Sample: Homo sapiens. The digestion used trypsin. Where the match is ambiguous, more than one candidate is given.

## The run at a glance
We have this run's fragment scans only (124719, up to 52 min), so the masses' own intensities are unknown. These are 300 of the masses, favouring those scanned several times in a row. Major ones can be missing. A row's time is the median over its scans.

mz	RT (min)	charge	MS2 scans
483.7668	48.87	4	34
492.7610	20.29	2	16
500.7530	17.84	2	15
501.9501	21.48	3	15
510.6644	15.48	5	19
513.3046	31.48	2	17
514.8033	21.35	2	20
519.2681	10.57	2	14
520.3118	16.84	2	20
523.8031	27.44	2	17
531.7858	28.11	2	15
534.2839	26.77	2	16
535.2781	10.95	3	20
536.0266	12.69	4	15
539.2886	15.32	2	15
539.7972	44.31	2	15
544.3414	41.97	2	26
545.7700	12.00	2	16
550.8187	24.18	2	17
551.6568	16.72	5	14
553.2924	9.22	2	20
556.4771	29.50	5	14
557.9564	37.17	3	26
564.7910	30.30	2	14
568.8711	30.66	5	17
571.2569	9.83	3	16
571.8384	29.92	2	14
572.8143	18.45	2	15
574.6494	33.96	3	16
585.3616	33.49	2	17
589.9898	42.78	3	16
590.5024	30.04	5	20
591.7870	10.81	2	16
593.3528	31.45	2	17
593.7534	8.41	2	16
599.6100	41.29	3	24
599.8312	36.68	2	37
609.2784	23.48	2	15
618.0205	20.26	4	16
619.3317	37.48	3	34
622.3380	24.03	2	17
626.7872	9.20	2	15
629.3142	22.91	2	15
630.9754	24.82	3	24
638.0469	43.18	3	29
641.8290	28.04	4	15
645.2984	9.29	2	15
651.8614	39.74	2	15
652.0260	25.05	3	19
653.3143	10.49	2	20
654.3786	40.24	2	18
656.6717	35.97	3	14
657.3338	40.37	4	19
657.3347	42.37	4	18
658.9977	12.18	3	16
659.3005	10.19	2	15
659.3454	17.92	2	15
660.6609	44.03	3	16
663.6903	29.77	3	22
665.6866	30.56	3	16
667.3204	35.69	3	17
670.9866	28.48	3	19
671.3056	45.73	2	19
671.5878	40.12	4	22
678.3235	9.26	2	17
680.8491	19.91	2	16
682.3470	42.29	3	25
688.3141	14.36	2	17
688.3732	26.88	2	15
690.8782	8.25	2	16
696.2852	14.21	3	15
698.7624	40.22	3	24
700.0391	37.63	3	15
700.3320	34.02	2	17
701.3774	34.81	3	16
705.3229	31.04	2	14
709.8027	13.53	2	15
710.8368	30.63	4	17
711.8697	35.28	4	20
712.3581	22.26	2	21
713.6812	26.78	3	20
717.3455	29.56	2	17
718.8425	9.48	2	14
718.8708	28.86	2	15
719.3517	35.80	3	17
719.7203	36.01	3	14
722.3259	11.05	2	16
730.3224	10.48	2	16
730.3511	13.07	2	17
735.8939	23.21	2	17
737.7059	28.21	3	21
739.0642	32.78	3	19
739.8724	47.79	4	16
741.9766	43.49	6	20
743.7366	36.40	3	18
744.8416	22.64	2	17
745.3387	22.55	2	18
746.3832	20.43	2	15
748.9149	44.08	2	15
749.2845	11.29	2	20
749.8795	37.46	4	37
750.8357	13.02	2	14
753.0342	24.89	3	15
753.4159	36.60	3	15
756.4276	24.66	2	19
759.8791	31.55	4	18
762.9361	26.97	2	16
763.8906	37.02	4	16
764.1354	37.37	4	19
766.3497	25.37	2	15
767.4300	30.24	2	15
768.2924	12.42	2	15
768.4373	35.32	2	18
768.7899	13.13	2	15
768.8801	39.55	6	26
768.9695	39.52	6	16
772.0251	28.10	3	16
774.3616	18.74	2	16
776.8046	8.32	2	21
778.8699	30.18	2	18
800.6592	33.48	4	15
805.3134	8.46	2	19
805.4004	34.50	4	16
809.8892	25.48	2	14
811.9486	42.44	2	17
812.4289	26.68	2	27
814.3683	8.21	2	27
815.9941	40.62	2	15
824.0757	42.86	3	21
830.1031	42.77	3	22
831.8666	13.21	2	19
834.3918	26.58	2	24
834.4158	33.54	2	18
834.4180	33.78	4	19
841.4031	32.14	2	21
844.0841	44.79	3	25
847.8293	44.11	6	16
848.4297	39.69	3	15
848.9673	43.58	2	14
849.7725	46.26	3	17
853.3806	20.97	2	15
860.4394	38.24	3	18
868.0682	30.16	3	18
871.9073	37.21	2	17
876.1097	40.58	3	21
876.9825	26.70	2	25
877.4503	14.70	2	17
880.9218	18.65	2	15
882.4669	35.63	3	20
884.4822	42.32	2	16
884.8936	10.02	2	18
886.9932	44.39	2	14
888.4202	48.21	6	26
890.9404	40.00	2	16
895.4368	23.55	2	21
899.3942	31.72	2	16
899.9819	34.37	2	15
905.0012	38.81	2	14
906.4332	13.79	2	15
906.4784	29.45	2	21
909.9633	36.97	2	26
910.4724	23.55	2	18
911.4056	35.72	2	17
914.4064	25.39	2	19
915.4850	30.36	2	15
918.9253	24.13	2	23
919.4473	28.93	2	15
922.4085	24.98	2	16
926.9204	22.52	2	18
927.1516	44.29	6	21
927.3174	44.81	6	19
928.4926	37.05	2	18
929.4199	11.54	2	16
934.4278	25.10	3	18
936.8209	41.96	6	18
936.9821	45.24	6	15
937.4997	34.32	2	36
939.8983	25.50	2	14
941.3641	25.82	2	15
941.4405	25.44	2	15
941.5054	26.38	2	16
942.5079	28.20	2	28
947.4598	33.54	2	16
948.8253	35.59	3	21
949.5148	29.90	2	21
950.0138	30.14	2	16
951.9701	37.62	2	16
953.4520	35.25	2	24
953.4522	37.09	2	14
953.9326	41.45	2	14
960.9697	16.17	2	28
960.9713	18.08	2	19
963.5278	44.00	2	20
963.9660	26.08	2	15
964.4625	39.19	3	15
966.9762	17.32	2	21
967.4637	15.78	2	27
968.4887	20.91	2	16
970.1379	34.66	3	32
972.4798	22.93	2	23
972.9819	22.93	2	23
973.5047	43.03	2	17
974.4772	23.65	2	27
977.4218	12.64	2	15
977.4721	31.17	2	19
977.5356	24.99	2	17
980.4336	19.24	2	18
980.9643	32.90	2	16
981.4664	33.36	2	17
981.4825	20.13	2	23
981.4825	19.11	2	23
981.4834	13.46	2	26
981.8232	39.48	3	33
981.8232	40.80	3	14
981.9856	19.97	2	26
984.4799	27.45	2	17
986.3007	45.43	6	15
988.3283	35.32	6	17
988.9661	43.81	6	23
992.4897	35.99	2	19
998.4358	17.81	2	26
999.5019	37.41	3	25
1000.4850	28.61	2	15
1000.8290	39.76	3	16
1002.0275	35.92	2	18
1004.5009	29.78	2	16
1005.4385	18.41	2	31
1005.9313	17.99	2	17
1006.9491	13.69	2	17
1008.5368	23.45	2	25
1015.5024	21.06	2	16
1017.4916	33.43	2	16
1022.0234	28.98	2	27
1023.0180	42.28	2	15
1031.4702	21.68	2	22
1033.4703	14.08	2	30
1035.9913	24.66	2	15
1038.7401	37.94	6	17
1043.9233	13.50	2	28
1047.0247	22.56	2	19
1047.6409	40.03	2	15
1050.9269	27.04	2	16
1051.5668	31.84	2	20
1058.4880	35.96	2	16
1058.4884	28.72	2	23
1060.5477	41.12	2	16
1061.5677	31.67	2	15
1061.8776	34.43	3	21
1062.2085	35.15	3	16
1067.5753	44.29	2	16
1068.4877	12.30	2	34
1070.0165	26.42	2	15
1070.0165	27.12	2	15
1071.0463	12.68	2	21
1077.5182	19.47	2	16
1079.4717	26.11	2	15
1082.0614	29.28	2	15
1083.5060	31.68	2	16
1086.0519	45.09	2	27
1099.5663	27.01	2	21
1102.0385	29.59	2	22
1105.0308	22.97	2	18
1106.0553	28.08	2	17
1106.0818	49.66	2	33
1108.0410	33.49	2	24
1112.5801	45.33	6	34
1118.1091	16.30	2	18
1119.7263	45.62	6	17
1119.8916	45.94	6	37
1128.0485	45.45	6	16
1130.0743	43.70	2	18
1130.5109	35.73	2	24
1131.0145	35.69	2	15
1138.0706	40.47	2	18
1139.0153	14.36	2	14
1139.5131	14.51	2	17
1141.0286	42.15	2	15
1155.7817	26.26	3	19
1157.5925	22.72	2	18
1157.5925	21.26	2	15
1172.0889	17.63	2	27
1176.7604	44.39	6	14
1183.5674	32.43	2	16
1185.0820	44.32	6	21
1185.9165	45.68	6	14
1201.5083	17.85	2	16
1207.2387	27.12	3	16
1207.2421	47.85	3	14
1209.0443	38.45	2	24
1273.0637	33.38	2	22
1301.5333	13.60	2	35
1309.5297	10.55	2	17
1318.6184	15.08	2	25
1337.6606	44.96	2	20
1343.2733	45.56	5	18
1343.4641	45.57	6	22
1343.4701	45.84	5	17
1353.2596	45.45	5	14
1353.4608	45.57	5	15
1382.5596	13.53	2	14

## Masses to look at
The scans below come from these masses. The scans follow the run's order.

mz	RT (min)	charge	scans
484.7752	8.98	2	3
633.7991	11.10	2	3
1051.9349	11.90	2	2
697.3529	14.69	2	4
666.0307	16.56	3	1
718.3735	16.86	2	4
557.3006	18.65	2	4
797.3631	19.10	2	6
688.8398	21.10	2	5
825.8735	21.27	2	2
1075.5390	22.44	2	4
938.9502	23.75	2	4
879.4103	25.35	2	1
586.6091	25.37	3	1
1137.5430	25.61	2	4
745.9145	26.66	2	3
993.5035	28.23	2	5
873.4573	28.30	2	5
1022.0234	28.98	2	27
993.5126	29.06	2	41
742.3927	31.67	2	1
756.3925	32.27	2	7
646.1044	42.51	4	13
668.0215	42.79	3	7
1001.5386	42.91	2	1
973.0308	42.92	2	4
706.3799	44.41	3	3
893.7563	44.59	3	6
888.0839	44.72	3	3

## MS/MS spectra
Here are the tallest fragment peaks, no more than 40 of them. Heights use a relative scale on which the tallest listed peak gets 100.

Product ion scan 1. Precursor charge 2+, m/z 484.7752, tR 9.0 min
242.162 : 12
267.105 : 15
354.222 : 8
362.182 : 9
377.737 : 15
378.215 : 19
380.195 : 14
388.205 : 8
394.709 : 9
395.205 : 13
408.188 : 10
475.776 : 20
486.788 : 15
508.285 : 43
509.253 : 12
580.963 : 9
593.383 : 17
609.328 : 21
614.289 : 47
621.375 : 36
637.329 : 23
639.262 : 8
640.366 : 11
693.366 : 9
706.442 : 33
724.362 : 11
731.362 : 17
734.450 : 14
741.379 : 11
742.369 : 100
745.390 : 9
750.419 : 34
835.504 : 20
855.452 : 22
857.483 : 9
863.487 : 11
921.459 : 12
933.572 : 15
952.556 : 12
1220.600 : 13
Fragment ions: y(5) (614.289) | y(6) +K (742.369) | y(7) +I (855.452) | b(5) (621.375) | b(6) +L (734.450) | b(7) +E (863.487) | y(6)-H2O (724.362) | a(7) (835.504) | prec-H2O++ (475.776) | internal IKEH (508.285)
Peptide call: IIKEHLES, probability 0.99

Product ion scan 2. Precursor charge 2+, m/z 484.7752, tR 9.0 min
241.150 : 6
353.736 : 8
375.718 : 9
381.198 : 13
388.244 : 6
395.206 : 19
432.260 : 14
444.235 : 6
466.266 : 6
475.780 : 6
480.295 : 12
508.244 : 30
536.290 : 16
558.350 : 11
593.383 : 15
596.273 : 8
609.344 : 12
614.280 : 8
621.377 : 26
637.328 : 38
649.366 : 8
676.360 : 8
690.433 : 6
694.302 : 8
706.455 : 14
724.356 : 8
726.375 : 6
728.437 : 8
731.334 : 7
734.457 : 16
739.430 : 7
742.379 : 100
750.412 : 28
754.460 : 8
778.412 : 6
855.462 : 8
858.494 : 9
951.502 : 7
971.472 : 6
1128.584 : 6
The same precursor as scan 1 and at about the same time. Shared peaks include that scan's b(5), b(6), y(5), y(6) and y(7).
Fragment ions: y(5) (614.280) | y(6) +K (742.379) | y(7) +I (855.462) | b(5) (621.377) | b(6) +L (734.457) | b(7)++ +E (432.260) | y(5)-H2O (596.273) | y(6)-H2O (724.356) | a(5) (593.383) | prec-H2O++ (475.780) | internal KEH (395.206)
Peptide call: IIKEHLES, probability 0.99

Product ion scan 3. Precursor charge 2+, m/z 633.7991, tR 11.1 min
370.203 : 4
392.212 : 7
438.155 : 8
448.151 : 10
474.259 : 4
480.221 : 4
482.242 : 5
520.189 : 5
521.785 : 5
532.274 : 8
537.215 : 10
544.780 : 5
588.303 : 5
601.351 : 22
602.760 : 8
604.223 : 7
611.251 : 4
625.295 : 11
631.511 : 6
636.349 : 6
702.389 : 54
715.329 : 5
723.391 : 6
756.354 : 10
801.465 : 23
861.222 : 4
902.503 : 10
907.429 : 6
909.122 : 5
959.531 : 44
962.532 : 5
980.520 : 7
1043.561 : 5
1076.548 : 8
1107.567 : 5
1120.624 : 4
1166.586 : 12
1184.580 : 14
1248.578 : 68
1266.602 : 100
Fragment ions: y(5) (601.351) | y(6) +T (702.389) | y(7) +V (801.465) | y(8) +T (902.503) | y(9) +G (959.531) | y(10)-H2O++ (544.780) | prec-NH3++ (625.295) | prec (1266.602)
Peptide call: C[Carbamidomethyl]M[Oxidation]GTVTLNQAR, probability 0.99

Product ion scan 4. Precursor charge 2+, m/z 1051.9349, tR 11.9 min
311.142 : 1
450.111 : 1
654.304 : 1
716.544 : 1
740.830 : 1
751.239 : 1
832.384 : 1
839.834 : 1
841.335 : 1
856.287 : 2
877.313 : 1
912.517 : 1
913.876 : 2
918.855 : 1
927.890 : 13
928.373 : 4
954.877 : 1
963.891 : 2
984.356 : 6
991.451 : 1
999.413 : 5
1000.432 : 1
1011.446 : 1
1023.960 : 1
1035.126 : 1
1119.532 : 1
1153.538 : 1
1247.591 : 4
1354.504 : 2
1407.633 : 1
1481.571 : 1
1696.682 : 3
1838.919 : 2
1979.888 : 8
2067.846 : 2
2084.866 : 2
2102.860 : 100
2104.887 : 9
Fragment ions: y(7) (856.287) | y(8) +Q (984.356) | y(16)++ (927.890) | b(10) (1119.532) | b(11) +Q (1247.591) | b(12) +C[Carbamidomethyl] (1407.633) | b(14) +C[Carbamidomethyl]E (1696.682) | b(16)++ +ET (963.891) | b(17)++ +A (999.413) | y(16)-H2O++ (918.855) | b(14)-H2O++ (839.834) | b(16)-H2O++ (954.877) | prec (2102.860) | internal C[Carbamidomethyl]C[Carbamidomethyl]E (450.111)
Peptide call: FTPTETNKAEQC[Carbamidomethyl]C[Carbamidomethyl]EETAS, probability 0.90

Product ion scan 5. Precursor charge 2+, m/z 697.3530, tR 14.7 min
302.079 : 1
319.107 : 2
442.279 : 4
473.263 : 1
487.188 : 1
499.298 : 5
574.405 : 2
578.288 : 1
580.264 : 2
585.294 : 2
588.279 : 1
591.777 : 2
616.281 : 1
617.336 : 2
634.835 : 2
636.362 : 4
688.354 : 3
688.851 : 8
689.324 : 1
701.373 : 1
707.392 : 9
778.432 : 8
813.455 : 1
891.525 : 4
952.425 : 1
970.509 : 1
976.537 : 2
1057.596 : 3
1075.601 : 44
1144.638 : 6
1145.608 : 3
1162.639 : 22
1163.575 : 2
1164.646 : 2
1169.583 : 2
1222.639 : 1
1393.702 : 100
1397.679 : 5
Fragment ions: y(4) (442.279) | y(5) +G (499.298) | y(6) +H (636.362) | y(7) +A (707.392) | y(8) +A (778.432) | y(9) +L (891.525) | y(11) +PS (1075.601) | y(12) +S (1162.639) | y(13)++ +A (617.336) | b(3) +C[Carbamidomethyl]AS (319.107) | b(6) +PSL (616.281) | b(10) (952.425) | y(11)-H2O (1057.596) | y(12)-H2O (1144.638) | y(12)-NH3 (1145.608) | a(6) (588.279) | prec-H2O++ (688.354) | prec-NH3++ (688.851) | prec (1393.702)
Peptide call: C[Carbamidomethyl]ASPSLAAHGPLGR, probability 0.99

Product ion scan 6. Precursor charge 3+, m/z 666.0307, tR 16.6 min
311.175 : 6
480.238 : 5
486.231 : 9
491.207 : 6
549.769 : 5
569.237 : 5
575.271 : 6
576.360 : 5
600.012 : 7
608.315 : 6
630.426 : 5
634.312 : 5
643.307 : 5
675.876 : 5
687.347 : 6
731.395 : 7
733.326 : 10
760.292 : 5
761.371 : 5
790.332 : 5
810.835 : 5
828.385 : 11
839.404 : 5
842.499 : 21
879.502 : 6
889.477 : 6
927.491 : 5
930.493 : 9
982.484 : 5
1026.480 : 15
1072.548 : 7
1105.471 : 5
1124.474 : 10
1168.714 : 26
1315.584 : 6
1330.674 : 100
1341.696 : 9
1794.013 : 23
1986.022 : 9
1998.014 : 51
Fragment ions: y(9) (1168.714) | b(9) (828.385) | b(12)++ +RPW (634.312)
Peptide call: AVGHHGDGPRPWLRGQKK, probability 0.60

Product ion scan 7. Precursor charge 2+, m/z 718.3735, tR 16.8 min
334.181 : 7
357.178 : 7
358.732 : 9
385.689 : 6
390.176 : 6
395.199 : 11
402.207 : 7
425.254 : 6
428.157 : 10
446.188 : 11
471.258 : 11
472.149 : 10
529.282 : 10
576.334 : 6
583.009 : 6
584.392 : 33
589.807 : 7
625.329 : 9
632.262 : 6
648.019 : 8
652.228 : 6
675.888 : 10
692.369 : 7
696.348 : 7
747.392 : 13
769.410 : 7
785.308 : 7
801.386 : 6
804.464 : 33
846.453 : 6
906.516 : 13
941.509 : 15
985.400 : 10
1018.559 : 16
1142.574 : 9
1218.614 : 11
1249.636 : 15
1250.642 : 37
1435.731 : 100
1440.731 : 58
Fragment ions: y(5) (584.392) | y(7) +GY (804.464) | y(9) +DV (1018.559) | y(10)++ +C[Carbamidomethyl] (589.807) | y(11) +A (1249.636) | y(11)++ (625.329) | b(6) (632.262) | prec (1435.731)
Peptide call: SVAC[Carbamidomethyl]DVGYPALKR, probability 0.90

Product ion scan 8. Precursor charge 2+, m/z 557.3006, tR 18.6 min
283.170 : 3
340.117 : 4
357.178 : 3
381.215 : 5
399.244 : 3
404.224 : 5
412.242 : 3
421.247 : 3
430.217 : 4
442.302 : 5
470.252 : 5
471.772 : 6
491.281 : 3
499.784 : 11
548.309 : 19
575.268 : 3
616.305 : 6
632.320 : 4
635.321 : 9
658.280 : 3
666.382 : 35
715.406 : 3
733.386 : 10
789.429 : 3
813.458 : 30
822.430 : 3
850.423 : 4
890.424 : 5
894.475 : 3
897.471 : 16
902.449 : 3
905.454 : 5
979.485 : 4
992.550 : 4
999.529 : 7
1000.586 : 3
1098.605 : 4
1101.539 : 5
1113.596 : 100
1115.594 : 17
Fragment ions: y(3) +YAK (381.215) | y(6) +SVV (666.382) | y(7) +F (813.458) | y(9)++ +GK (499.784) | b(7) (733.386) | y(9)-NH3++ (491.281) | b(4)-H2O (430.217) | b(6)-H2O (616.305) | prec (1113.596)
Peptide call: DGKFSVVYAK, probability 0.80

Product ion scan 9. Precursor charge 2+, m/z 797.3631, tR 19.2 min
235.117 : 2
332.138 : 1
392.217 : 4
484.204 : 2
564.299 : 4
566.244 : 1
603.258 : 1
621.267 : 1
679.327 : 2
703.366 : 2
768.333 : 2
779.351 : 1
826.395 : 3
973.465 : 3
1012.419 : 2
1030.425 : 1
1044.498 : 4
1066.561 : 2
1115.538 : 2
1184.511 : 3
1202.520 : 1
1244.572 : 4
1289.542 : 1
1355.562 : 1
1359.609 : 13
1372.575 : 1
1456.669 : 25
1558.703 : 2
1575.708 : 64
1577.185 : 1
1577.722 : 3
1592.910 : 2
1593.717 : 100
Fragment ions: y(4) (392.217) | y(6) +TA (564.299) | y(7) +D (679.327) | y(8) +F (826.395) | y(9) +F (973.465) | y(10) +A (1044.498) | y(11) +A (1115.538) | y(12) +E (1244.572) | y(13) +D (1359.609) | y(14) +P (1456.669) | b(2) +HP (235.117) | b(6) (621.267) | b(7) +F (768.333) | b(9) +FD (1030.425) | b(10)++ +T (566.244) | b(11) +A (1202.520) | b(12) +S (1289.542) | b(3)-H2O (332.138) | b(6)-H2O (603.258) | b(9)-H2O (1012.419) | b(11)-H2O (1184.511) | b(13)-H2O (1372.575) | prec (1593.717) | internal PDEAA (484.204)
Peptide call: HPDEAAFFDTASTGK, probability 0.99

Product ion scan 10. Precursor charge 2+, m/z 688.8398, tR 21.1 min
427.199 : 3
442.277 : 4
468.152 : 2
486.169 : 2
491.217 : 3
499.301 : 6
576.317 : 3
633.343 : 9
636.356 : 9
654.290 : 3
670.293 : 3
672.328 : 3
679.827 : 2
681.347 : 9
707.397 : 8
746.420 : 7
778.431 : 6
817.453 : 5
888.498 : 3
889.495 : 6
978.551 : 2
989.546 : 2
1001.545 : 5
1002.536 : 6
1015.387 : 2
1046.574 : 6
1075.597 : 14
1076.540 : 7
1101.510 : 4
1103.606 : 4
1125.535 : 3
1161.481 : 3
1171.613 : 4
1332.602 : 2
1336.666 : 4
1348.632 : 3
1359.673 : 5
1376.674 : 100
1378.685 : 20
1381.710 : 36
Compared with scan 5, the neutral mass is about 17.03 Da lighter. Recurring here: that scan's y(4), y(5), y(6), y(7), y(8) and y(11).
Fragment ions: y(4) (442.277) | y(5) +G (499.301) | y(6) +H (636.356) | y(7) +A (707.397) | y(8) +A (778.431) | y(10) +SL (978.551) | y(11) +P (1075.597) | b(5) (486.169) | b(7) +LA (670.293) | b(5)-H2O (468.152) | prec-H2O++ (679.827) | prec (1376.674)
Peptide call: C[Pyro-carbamidomethyl]ASPSLAAHGPLGR, probability 0.70

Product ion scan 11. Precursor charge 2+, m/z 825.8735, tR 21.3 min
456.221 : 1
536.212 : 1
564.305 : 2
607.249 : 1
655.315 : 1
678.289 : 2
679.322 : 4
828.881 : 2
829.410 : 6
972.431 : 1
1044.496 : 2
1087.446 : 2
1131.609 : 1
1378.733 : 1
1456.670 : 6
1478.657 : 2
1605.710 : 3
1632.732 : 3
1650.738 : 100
Fragment ions: y(6) (564.305) | y(7) +D (679.322) | y(10) +AFF (1044.496) | y(14) (1456.670) | b(4) (536.212) | b(5) +A (607.249) | b(6) +A (678.289) | b(8) +FF (972.431) | b(9) +D (1087.446) | prec (1650.738)
Peptide call: [Carbamidomethyl]-HPDEAAFFDTASTGK, probability 0.25 / H[Carbamidomethyl]PDEAAFFDTASTGK, probability 0.15
The doubt is over which residue is modified.

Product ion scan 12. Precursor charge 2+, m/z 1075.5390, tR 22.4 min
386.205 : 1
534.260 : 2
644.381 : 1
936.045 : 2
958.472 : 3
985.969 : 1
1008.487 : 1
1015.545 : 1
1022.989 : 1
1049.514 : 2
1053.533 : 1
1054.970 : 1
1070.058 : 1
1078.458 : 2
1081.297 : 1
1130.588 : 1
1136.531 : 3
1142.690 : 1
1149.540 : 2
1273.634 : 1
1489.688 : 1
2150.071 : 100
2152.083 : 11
Fragment ions: y(4) (534.260) | y(9) (1015.545) | y(16)++ (958.472) | prec (2150.071)
Peptide call: AYK[Carbamidomethyl]SELEEQLTPVAEETR, probability 0.10 / AYKSELE[Carbamidomethyl]EQLTPVAEETR, probability 0.05 / AYKSELEE[Carbamidomethyl]QLTPVAEETR, probability 0.05 / AYKSE[Carbamidomethyl]LEEQLTPVAEETR, probability 0.05
The doubt is over which residue is modified.

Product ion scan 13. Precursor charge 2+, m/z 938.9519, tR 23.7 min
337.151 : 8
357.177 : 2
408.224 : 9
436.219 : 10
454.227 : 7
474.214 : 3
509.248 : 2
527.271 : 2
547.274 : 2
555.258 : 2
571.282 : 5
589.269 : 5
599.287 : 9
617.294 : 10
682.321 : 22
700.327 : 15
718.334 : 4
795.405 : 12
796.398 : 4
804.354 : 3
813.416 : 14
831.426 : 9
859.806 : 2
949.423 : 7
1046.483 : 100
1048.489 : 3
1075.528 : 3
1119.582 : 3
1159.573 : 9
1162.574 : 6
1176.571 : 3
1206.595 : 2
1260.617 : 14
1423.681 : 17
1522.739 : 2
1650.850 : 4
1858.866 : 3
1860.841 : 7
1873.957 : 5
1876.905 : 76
Fragment ions: y(8) (949.423) | y(9) +P (1046.483) | y(10) +L (1159.573) | y(11) +T (1260.617) | y(12) +Y (1423.681) | y(13) +V (1522.739) | b(4) (454.227) | b(5) +Y (617.294) | b(6) +T (718.334) | b(7) +L (831.426) | y(10)-H2O++ (571.282) | b(3)-H2O (337.151) | b(4)-H2O (436.219) | b(5)-H2O (599.287) | b(6)-H2O (700.327) | b(7)-H2O (813.416) | prec (1876.905)
Peptide call: EPQVYTLPPSQEEMTK, probability 0.90

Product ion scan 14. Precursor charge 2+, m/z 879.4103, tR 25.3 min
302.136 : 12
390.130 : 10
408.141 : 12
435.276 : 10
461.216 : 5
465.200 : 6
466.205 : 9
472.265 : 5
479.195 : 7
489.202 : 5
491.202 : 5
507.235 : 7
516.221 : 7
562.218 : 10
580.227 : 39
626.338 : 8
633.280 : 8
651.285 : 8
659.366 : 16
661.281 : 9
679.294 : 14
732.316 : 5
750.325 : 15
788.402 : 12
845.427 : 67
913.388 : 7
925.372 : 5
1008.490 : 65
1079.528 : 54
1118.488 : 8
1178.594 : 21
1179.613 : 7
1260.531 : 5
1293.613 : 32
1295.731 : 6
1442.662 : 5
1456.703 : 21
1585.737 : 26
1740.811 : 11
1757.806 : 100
Fragment ions: y(3) +LFR (435.276) | y(5) +SH (659.366) | y(6) +E (788.402) | y(7) +G (845.427) | y(8) +Y (1008.490) | y(9) +A (1079.528) | y(10) +V (1178.594) | y(11) +D (1293.613) | y(12) +Y (1456.703) | y(13) +E (1585.737) | b(3) +TAE (302.136) | b(4) +Y (465.200) | b(5) +D (580.227) | b(6) +V (679.294) | b(7) +A (750.325) | b(8) +Y (913.388) | b(5)-H2O (562.218) | b(6)-H2O (661.281) | b(7)-H2O (732.316) | prec (1757.806) | internal EYD-H2O (390.130) | internal EYD (408.141)
Peptide call: TAEYDVAYGESHLFR, probability 0.99

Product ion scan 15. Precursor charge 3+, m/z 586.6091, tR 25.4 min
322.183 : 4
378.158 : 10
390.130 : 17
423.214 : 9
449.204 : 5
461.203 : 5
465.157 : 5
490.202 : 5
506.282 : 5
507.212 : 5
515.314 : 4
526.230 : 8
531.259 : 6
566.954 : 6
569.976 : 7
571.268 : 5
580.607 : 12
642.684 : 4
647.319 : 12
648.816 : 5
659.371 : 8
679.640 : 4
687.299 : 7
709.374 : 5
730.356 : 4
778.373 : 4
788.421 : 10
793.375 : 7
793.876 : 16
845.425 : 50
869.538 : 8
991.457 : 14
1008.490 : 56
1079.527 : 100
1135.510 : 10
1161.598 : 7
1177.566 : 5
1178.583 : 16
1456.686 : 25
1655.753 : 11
The same neutral mass as scan 14, in a different charge state and at about the same time. The peaks in common include that scan's y(5), y(7), y(8), y(9), y(10) and y(12).
Fragment ions: y(2) +FR (322.183) | y(5) +SHL (659.371) | y(7) +GE (845.425) | y(7)++ (423.214) | y(8) +Y (1008.490) | y(9) +A (1079.527) | y(10) +V (1178.583) | y(11)++ +D (647.319) | y(12) +Y (1456.686) | y(13)++ +E (793.375) | y(8)-NH3 (991.457) | y(9)-H2O++ (531.259) | prec-H2O+++ (580.607) | internal YDVA (449.204) | internal EYDV (507.212)
Peptide call: TAEYDVAYGESHLFR, probability 0.99

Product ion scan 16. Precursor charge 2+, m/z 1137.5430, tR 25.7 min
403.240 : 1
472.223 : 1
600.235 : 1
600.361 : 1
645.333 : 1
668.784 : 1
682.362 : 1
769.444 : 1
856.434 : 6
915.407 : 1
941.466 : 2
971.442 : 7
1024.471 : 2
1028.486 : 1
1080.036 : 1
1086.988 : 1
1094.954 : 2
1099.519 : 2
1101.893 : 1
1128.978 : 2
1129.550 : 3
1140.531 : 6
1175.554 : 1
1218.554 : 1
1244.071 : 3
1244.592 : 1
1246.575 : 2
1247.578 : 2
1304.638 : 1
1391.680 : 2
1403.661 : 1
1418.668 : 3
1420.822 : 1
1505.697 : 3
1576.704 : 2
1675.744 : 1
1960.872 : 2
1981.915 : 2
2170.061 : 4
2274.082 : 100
Fragment ions: y(7) (856.434) | y(9) +QD (1099.519) | y(10) +F (1246.575) | y(13) +DGS (1505.697) | y(14) +A (1576.704) | y(17) +QQQ (1960.872) | y(18)++ +S (1024.471) | b(9) (941.466) | b(10) +S (1028.486) | b(11) +F (1175.554) | b(13) +QD (1418.668) | b(15) +PC[Carbamidomethyl] (1675.744) | prec (2274.082) | y(10) M+1 (1247.578)
Peptide call: LLSQQQADGSFQDPC[Carbamidomethyl]PVLDR, probability 0.90

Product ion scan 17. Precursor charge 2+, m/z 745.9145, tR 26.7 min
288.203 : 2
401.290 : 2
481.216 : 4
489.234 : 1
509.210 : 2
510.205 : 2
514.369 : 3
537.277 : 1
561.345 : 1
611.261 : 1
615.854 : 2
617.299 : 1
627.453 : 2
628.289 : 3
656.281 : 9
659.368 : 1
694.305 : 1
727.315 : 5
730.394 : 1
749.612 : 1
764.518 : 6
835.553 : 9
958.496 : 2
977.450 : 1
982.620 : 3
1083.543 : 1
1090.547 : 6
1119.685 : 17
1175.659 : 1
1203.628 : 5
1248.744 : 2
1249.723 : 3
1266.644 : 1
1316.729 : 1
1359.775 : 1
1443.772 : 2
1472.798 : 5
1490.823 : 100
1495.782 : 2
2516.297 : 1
Fragment ions: y(2) +LR (288.203) | y(3) +I (401.290) | y(4) +L (514.369) | y(5) +L (627.453) | y(6) +H (764.518) | y(7) +A (835.553) | y(8) +F (982.620) | y(9) +H (1119.685) | y(10) +E (1248.744) | b(5) (509.210) | b(6) +F (656.281) | b(7) +A (727.315) | b(9) +HL (977.450) | b(9)++ (489.234) | b(10) +L (1090.547) | b(11) +I (1203.628) | b(12) +L (1316.729) | y(10)-H2O++ (615.854) | y(11)-NH3 (1359.775) | a(5) (481.216) | a(6) (628.289) | prec (1490.823)
Peptide call: GGQEHFAHLLILR, probability 0.99

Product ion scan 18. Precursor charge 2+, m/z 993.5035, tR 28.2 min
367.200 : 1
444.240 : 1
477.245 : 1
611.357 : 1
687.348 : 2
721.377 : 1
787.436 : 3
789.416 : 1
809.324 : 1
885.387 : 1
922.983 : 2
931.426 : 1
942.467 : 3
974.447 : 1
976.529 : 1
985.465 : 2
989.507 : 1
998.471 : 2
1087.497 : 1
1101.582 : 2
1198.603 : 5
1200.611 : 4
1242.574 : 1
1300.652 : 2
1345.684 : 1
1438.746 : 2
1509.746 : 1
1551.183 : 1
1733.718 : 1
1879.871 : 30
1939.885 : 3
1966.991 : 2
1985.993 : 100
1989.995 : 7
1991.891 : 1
Fragment ions: y(5) (687.348) | y(9) (1101.582) | y(12) +SSY (1438.746) | y(13) +A (1509.746) | b(4) (477.245) | b(11) (1198.603) | prec (1985.993)
Peptide call: NKYAASSYLSLTPEQWK, probability 0.85

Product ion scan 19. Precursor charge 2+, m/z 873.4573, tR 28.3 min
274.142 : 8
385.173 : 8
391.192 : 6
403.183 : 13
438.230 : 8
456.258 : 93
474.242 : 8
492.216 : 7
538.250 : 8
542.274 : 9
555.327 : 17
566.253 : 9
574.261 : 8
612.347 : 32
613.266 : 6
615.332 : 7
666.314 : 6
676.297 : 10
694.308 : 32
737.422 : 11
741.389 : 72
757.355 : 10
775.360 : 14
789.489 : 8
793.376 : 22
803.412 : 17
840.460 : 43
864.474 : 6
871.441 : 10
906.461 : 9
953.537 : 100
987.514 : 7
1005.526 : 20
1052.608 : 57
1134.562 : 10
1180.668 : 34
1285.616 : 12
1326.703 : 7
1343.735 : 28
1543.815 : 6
Fragment ions: y(4) (456.258) | y(5) +V (555.327) | y(6) +G (612.347) | y(7) +E (741.389) | y(8) +V (840.460) | y(9) +L (953.537) | y(10) +V (1052.608) | y(11) +Q (1180.668) | y(12) +Y (1343.735) | y(14) +AE (1543.815) | b(3) +TTA (274.142) | b(4) +E (403.183) | b(5) +Y (566.253) | b(6) +Q (694.308) | b(7) +V (793.376) | b(8) +L (906.461) | b(9) +V (1005.526) | b(10) +E (1134.562) | y(12)-NH3 (1326.703) | b(4)-H2O (385.173) | b(6)-H2O (676.297) | b(7)-H2O (775.360) | b(9)-H2O (987.514) | a(5) (538.250) | a(6) (666.314)
Peptide call: TTAEYQVLVEGVPSPR, probability 0.99

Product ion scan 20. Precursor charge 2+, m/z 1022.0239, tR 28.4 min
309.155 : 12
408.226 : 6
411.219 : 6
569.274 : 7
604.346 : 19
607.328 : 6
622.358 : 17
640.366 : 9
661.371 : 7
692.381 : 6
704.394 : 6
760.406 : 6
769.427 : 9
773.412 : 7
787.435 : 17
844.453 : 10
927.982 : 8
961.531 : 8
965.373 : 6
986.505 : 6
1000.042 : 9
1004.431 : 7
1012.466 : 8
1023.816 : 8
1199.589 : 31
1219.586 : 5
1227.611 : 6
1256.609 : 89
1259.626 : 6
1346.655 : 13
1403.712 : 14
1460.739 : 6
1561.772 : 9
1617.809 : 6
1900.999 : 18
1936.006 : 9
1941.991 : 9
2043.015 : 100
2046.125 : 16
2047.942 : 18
Fragment ions: y(11) (1256.609) | y(14) +TLF (1617.809) | y(18)++ (986.505) | b(7) (640.366) | b(8) +F (787.435) | b(4)-H2O (309.155) | b(5)-H2O (408.226) | b(7)-H2O (622.358) | b(8)-H2O (769.427)
Peptide call: AAPSVTLFPPSSE[Carbamidomethyl]ELQANK, probability 0.15 / AAPSVTLFPPSSEE[Carbamidomethyl]LQANK, probability 0.15
The doubt is over which residue is modified.

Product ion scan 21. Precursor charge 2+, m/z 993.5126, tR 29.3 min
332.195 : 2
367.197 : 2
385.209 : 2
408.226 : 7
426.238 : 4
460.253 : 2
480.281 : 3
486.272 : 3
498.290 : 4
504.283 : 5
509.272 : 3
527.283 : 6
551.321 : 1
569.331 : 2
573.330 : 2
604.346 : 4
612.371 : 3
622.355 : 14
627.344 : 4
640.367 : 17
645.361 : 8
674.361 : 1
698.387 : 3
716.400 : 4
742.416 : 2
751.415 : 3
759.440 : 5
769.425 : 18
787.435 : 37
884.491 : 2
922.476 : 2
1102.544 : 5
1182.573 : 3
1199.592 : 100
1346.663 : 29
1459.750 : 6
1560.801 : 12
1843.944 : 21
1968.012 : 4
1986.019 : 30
Fragment ions: y(3) +ANK (332.195) | y(4) +Q (460.253) | y(5) +L (573.330) | y(10) (1102.544) | y(11) +P (1199.592) | y(12) +F (1346.663) | y(13) +L (1459.750) | y(14) +T (1560.801) | y(17) +PSV (1843.944) | y(17)++ (922.476) | b(5) (426.238) | b(6) +T (527.283) | b(7) +L (640.367) | b(8) +F (787.435) | b(9) +P (884.491) | y(11)-NH3 (1182.573) | b(5)-H2O (408.226) | b(6)-H2O (509.272) | b(7)-H2O (622.355) | b(8)-H2O (769.425) | a(7) (612.371) | a(8) (759.440) | prec (1986.019) | internal PSVT (385.209) | internal PSVTL (498.290) | internal PSVTLF (645.361)
Peptide call: AAPSVTLFPPSSEELQANK, probability 0.99

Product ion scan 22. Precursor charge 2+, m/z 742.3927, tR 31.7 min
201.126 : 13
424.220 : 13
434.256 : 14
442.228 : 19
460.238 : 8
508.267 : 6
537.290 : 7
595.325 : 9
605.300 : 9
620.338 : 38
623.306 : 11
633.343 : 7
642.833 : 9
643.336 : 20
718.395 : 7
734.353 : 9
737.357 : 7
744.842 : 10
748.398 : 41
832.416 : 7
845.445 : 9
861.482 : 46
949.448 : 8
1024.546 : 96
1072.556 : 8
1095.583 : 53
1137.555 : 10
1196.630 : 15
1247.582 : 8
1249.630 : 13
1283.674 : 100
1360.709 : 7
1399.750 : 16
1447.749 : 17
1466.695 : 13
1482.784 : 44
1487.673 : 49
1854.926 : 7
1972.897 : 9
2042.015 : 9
Fragment ions: y(4) (434.256) | y(5) +W (620.338) | y(6) +Q (748.398) | y(7) +L (861.482) | y(8) +Y (1024.546) | y(9) +A (1095.583) | y(10) +T (1196.630) | y(11) +S (1283.674) | b(2) +SI (201.126) | b(5) +STA (460.238) | b(6) +Y (623.306) | b(10) (1137.555) | b(5)-H2O (442.228) | b(6)-H2O (605.300)
Peptide call: SISTAYLQWSSLK, probability 0.99

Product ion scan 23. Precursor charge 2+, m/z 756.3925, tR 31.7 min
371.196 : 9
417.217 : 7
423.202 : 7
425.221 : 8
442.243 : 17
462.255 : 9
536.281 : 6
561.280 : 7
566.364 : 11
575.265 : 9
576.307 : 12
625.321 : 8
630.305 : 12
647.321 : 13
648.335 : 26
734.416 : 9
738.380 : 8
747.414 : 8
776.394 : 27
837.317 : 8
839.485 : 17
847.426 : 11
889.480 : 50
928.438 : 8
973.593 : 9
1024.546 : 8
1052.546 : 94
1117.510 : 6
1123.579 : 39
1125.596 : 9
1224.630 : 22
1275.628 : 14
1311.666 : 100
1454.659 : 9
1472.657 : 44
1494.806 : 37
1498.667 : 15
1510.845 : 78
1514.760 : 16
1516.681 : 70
Fragment ions: y(4) (462.255) | y(5) +W (648.335) | y(6) +Q (776.394) | y(7) +L (889.480) | y(8) +Y (1052.546) | y(9) +A (1123.579) | y(10) +T (1224.630) | y(11) +S (1311.666) | y(11)-H2O++ (647.321) | b(4)-H2O (371.196) | b(8)-NH3 (847.426)
Peptide call: SISTAYLQWS[Formyl]SLK, probability 0.45 / SISTAYLQWSS[Formyl]LK, probability 0.45
The doubt is over which residue is modified.

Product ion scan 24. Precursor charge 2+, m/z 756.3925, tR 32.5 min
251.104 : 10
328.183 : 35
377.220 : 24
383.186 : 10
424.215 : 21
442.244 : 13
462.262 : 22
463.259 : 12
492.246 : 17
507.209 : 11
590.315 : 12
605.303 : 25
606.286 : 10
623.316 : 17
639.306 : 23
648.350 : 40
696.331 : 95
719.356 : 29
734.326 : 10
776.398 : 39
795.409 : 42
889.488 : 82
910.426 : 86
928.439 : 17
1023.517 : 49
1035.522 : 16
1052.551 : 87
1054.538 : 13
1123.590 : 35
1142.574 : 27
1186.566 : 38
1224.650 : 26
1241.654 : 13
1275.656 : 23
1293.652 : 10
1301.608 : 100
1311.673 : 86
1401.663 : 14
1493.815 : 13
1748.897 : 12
Fragment ions: y(4) (462.262) | y(5) +W (648.350) | y(6) +Q (776.398) | y(7) +L (889.488) | y(8) +Y (1052.551) | y(9) +A (1123.590) | y(10) +T (1224.650) | y(11) +S (1311.673) | b(6) (623.316) | y(8)-NH3 (1035.522) | y(11)-H2O (1293.652) | b(6)-H2O (605.303)
Peptide call: SISTAYLQWSS[Formyl]LK, probability 0.45 / SISTAYLQWS[Formyl]SLK, probability 0.45
The doubt is over which residue is modified.

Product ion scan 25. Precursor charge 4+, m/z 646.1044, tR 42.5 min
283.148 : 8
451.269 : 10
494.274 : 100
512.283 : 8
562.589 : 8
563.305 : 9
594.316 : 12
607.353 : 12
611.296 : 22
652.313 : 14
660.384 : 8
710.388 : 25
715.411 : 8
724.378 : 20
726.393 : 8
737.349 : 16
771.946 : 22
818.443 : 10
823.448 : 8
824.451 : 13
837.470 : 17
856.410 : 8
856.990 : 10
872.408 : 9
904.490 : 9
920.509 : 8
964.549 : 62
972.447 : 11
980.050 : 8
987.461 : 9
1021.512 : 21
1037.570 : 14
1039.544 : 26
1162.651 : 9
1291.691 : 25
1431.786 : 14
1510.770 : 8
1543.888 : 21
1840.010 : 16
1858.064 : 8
Fragment ions: y(5) (494.274) | y(16)++ (823.448) | b(4) (451.269) | b(5) +C[Carbamidomethyl] (611.296) | b(6) +L (724.378) | b(7) +L (837.470) | b(9) +VT (1037.570) | b(13)++ (715.411) | b(14)++ +L (771.946) | b(17) +PAE (1840.010) | b(17)++ (920.509) | y(10)-H2O (1021.512)
Peptide call: LLSHC[Carbamidomethyl]LLVTLAAHLPAEFTPAVHA, probability 0.90

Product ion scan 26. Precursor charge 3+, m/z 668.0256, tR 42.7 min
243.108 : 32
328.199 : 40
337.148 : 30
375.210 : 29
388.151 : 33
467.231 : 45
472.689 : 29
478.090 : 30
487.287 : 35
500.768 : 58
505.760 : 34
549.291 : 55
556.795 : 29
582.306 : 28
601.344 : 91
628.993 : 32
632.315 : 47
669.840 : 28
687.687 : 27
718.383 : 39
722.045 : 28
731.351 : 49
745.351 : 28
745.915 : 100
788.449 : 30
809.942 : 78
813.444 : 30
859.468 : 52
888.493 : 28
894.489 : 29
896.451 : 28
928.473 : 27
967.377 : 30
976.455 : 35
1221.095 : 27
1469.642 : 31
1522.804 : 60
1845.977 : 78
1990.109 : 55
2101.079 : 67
Fragment ions: y(4) (601.344) | y(7) +TSV (888.493) | y(12)++ (745.915) | y(13)++ +Q (809.942) | y(15) +NL (1845.977) | b(16)++ (928.473)
Peptide call: GVNLQEFLNVTSVH[Carbamidomethyl]LFK, probability 0.35

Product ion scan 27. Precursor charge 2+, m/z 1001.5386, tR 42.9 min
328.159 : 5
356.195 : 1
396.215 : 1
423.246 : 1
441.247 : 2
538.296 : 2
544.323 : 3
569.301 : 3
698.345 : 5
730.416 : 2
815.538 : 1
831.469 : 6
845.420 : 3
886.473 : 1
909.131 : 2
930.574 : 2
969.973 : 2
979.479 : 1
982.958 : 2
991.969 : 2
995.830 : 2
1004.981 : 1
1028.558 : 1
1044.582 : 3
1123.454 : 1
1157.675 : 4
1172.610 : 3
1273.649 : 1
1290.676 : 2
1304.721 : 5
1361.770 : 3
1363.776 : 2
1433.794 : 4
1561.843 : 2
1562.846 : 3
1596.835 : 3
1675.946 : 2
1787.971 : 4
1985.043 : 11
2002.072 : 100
Fragment ions: y(4) (544.323) | y(6) +SV (730.416) | y(7) +T (831.469) | y(9) +NV (1044.582) | y(10) +L (1157.675) | y(11) +F (1304.721) | y(12) +E (1433.794) | y(13) +Q (1561.843) | b(3) +[Carbamidomethyl]-GVN (328.159) | b(4) +L (441.247) | b(5) +Q (569.301) | b(6) +E (698.345) | b(7) +F (845.420) | y(15)-NH3++ (886.473) | prec (2002.072) | internal NLQ (356.195) | y(13) M+1 (1562.846)
Peptide call: [Carbamidomethyl]-GVNLQEFLNVTSVHLFK, probability 0.70

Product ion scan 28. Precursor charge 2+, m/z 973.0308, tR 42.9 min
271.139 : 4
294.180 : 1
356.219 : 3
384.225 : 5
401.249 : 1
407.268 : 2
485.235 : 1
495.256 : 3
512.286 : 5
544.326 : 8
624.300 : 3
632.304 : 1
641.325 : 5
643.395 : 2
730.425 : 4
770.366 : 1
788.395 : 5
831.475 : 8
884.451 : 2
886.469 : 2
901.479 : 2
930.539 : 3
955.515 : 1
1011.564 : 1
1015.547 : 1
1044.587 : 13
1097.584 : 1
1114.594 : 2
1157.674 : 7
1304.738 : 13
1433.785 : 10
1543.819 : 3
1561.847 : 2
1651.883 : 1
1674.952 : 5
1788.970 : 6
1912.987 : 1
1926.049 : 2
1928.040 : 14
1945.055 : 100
Fragment ions: y(2) +FK (294.180) | y(3) +L (407.268) | y(4) +H (544.326) | y(5) +V (643.395) | y(6) +S (730.425) | y(7) +T (831.475) | y(8) +V (930.539) | y(9) +N (1044.587) | y(10) +L (1157.674) | y(11) +F (1304.738) | y(12) +E (1433.785) | y(13) +Q (1561.847) | y(15) +NL (1788.970) | b(3) +GVN (271.139) | b(4) +L (384.225) | b(5) +Q (512.286) | b(6) +E (641.325) | b(7) +F (788.395) | b(8) +L (901.479) | b(10) +NV (1114.594) | b(15) (1651.883) | y(13)-H2O (1543.819) | y(15)-NH3++ (886.469) | b(5)-NH3 (495.256) | b(6)-NH3 (624.300) | b(8)-NH3 (884.451) | prec (1945.055) | internal NLQE (485.235)
Peptide call: GVNLQEFLNVTSVHLFK, probability 0.99

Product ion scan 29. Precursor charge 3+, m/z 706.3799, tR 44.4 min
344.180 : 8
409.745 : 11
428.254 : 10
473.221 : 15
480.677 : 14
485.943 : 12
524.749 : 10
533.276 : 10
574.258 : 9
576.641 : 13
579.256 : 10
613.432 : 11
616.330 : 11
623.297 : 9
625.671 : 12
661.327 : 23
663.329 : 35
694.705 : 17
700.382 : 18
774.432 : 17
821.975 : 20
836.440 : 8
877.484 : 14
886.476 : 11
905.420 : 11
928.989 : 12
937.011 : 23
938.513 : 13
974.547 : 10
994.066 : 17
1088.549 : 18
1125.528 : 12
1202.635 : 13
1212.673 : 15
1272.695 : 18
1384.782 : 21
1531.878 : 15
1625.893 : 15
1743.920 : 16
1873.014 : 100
Fragment ions: y(5) (661.327) | y(8) +SII (974.547) | y(11) +ALN (1272.695) | y(14)++ +LEK (821.975) | y(15)++ +E (886.476) | y(16) +T (1873.014) | y(16)++ (937.011) | y(14)-NH3 (1625.893) | y(15)-H2O++ (877.484) | prec-H2O+++ (700.382) | internal LTE (344.180) | internal LNSI (428.254)
Peptide call: MLTELEKALNSIIDVYHK, probability 0.90

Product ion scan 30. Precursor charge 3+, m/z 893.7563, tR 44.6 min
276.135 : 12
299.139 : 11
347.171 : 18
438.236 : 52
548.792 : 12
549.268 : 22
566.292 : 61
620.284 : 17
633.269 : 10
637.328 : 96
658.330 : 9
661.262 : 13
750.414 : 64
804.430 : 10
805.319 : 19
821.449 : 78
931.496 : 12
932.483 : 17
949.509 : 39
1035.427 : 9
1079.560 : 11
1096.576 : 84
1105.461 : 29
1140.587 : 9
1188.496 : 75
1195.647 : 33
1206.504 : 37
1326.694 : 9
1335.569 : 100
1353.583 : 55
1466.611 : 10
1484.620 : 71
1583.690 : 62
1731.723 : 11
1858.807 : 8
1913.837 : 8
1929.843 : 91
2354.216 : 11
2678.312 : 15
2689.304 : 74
Fragment ions: y(3) +YQK (438.236) | y(4) +Q (566.292) | y(5) +A (637.328) | y(6) +L (750.414) | y(7) +A (821.449) | y(8) +Q (949.509) | y(9) +F (1096.576) | y(9)++ (548.792) | y(10) +V (1195.647) | y(11) +M (1326.694) | b(6) (661.262) | b(8) +GS (805.319) | b(11) +TQA (1105.461) | b(12) +T (1206.504) | b(13) +F (1353.583) | b(14) +M (1484.620) | b(15) +V (1583.690) | b(17) +FQ (1858.807) | b(18) +A (1929.843) | y(4)-NH3 (549.268) | y(7)-NH3 (804.430) | y(8)-NH3 (932.483) | y(9)-NH3 (1079.560) | b(12)-H2O (1188.496) | b(13)-H2O (1335.569) | b(14)-H2O (1466.611) | a(2) (299.139) | a(6) (633.269) | internal FQ (276.135) | internal FQA (347.171)
Peptide call: YYGGGYGSTQATFMVFQALAQYQK, probability 0.99

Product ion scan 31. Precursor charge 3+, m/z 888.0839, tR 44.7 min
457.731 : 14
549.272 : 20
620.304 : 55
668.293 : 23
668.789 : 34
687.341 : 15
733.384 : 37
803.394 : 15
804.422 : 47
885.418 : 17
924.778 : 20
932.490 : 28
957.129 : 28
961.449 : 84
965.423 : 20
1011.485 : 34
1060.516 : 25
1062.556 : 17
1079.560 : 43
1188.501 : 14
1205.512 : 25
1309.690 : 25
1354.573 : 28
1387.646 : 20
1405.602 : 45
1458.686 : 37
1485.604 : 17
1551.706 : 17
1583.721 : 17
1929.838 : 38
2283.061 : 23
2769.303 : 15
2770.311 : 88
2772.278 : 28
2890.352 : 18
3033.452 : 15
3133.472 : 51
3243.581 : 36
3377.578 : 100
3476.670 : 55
Fragment ions: y(4) (549.272) | y(5) +A (620.304) | y(6) +L (733.384) | y(7) +A (804.422) | y(8) +Q (932.490) | y(9) +F (1079.560) | b(18) (1929.838) | b(12)-H2O (1188.501)
Peptide call: YYGGGYGSTQATFMVFQALAQ[Ammonia-loss]YQK, probability 0.20 / YYGGGYGSTQATFMVFQALAQYQ[Ammonia-loss]K, probability 0.20
The doubt is over which residue is modified.

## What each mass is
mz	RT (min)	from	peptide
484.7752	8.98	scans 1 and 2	IIKEHLES
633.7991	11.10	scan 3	C[Carbamidomethyl]M[Oxidation]GTVTLNQAR
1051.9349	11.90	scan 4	FTPTETNKAEQC[Carbamidomethyl]C[Carbamidomethyl]EETAS
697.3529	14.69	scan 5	C[Carbamidomethyl]ASPSLAAHGPLGR
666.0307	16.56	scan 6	AVGHHGDGPRPWLRGQKK (uncertain)
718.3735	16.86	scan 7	SVAC[Carbamidomethyl]DVGYPALKR
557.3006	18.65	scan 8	DGKFSVVYAK (uncertain)
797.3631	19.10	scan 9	HPDEAAFFDTASTGK
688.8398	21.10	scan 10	C[Pyro-carbamidomethyl]ASPSLAAHGPLGR (uncertain)
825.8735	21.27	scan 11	[Carbamidomethyl]-HPDEAAFFDTASTGK (only a guess)
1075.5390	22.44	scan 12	AYK[Carbamidomethyl]SELEEQLTPVAEETR (only a guess)
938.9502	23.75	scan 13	EPQVYTLPPSQEEMTK
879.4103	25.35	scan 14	TAEYDVAYGESHLFR
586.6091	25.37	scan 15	TAEYDVAYGESHLFR
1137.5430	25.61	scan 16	LLSQQQADGSFQDPC[Carbamidomethyl]PVLDR
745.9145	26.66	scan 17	GGQEHFAHLLILR
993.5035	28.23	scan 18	NKYAASSYLSLTPEQWK
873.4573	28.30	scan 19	TTAEYQVLVEGVPSPR
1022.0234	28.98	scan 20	AAPSVTLFPPSSE[Carbamidomethyl]ELQANK (only a guess)
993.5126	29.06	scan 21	AAPSVTLFPPSSEELQANK
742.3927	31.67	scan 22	SISTAYLQWSSLK
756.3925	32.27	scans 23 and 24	SISTAYLQWSS[Formyl]LK (site uncertain)
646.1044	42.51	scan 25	LLSHC[Carbamidomethyl]LLVTLAAHLPAEFTPAVHA
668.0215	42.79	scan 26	GVNLQEFLNVTSVH[Carbamidomethyl]LFK (only a guess)
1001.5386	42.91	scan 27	[Carbamidomethyl]-GVNLQEFLNVTSVHLFK (uncertain)
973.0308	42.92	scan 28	GVNLQEFLNVTSVHLFK
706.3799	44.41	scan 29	MLTELEKALNSIIDVYHK
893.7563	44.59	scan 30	YYGGGYGSTQATFMVFQALAQYQK
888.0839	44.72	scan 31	YYGGGYGSTQATFMVFQALAQ[Ammonia-loss]YQK (only a guess)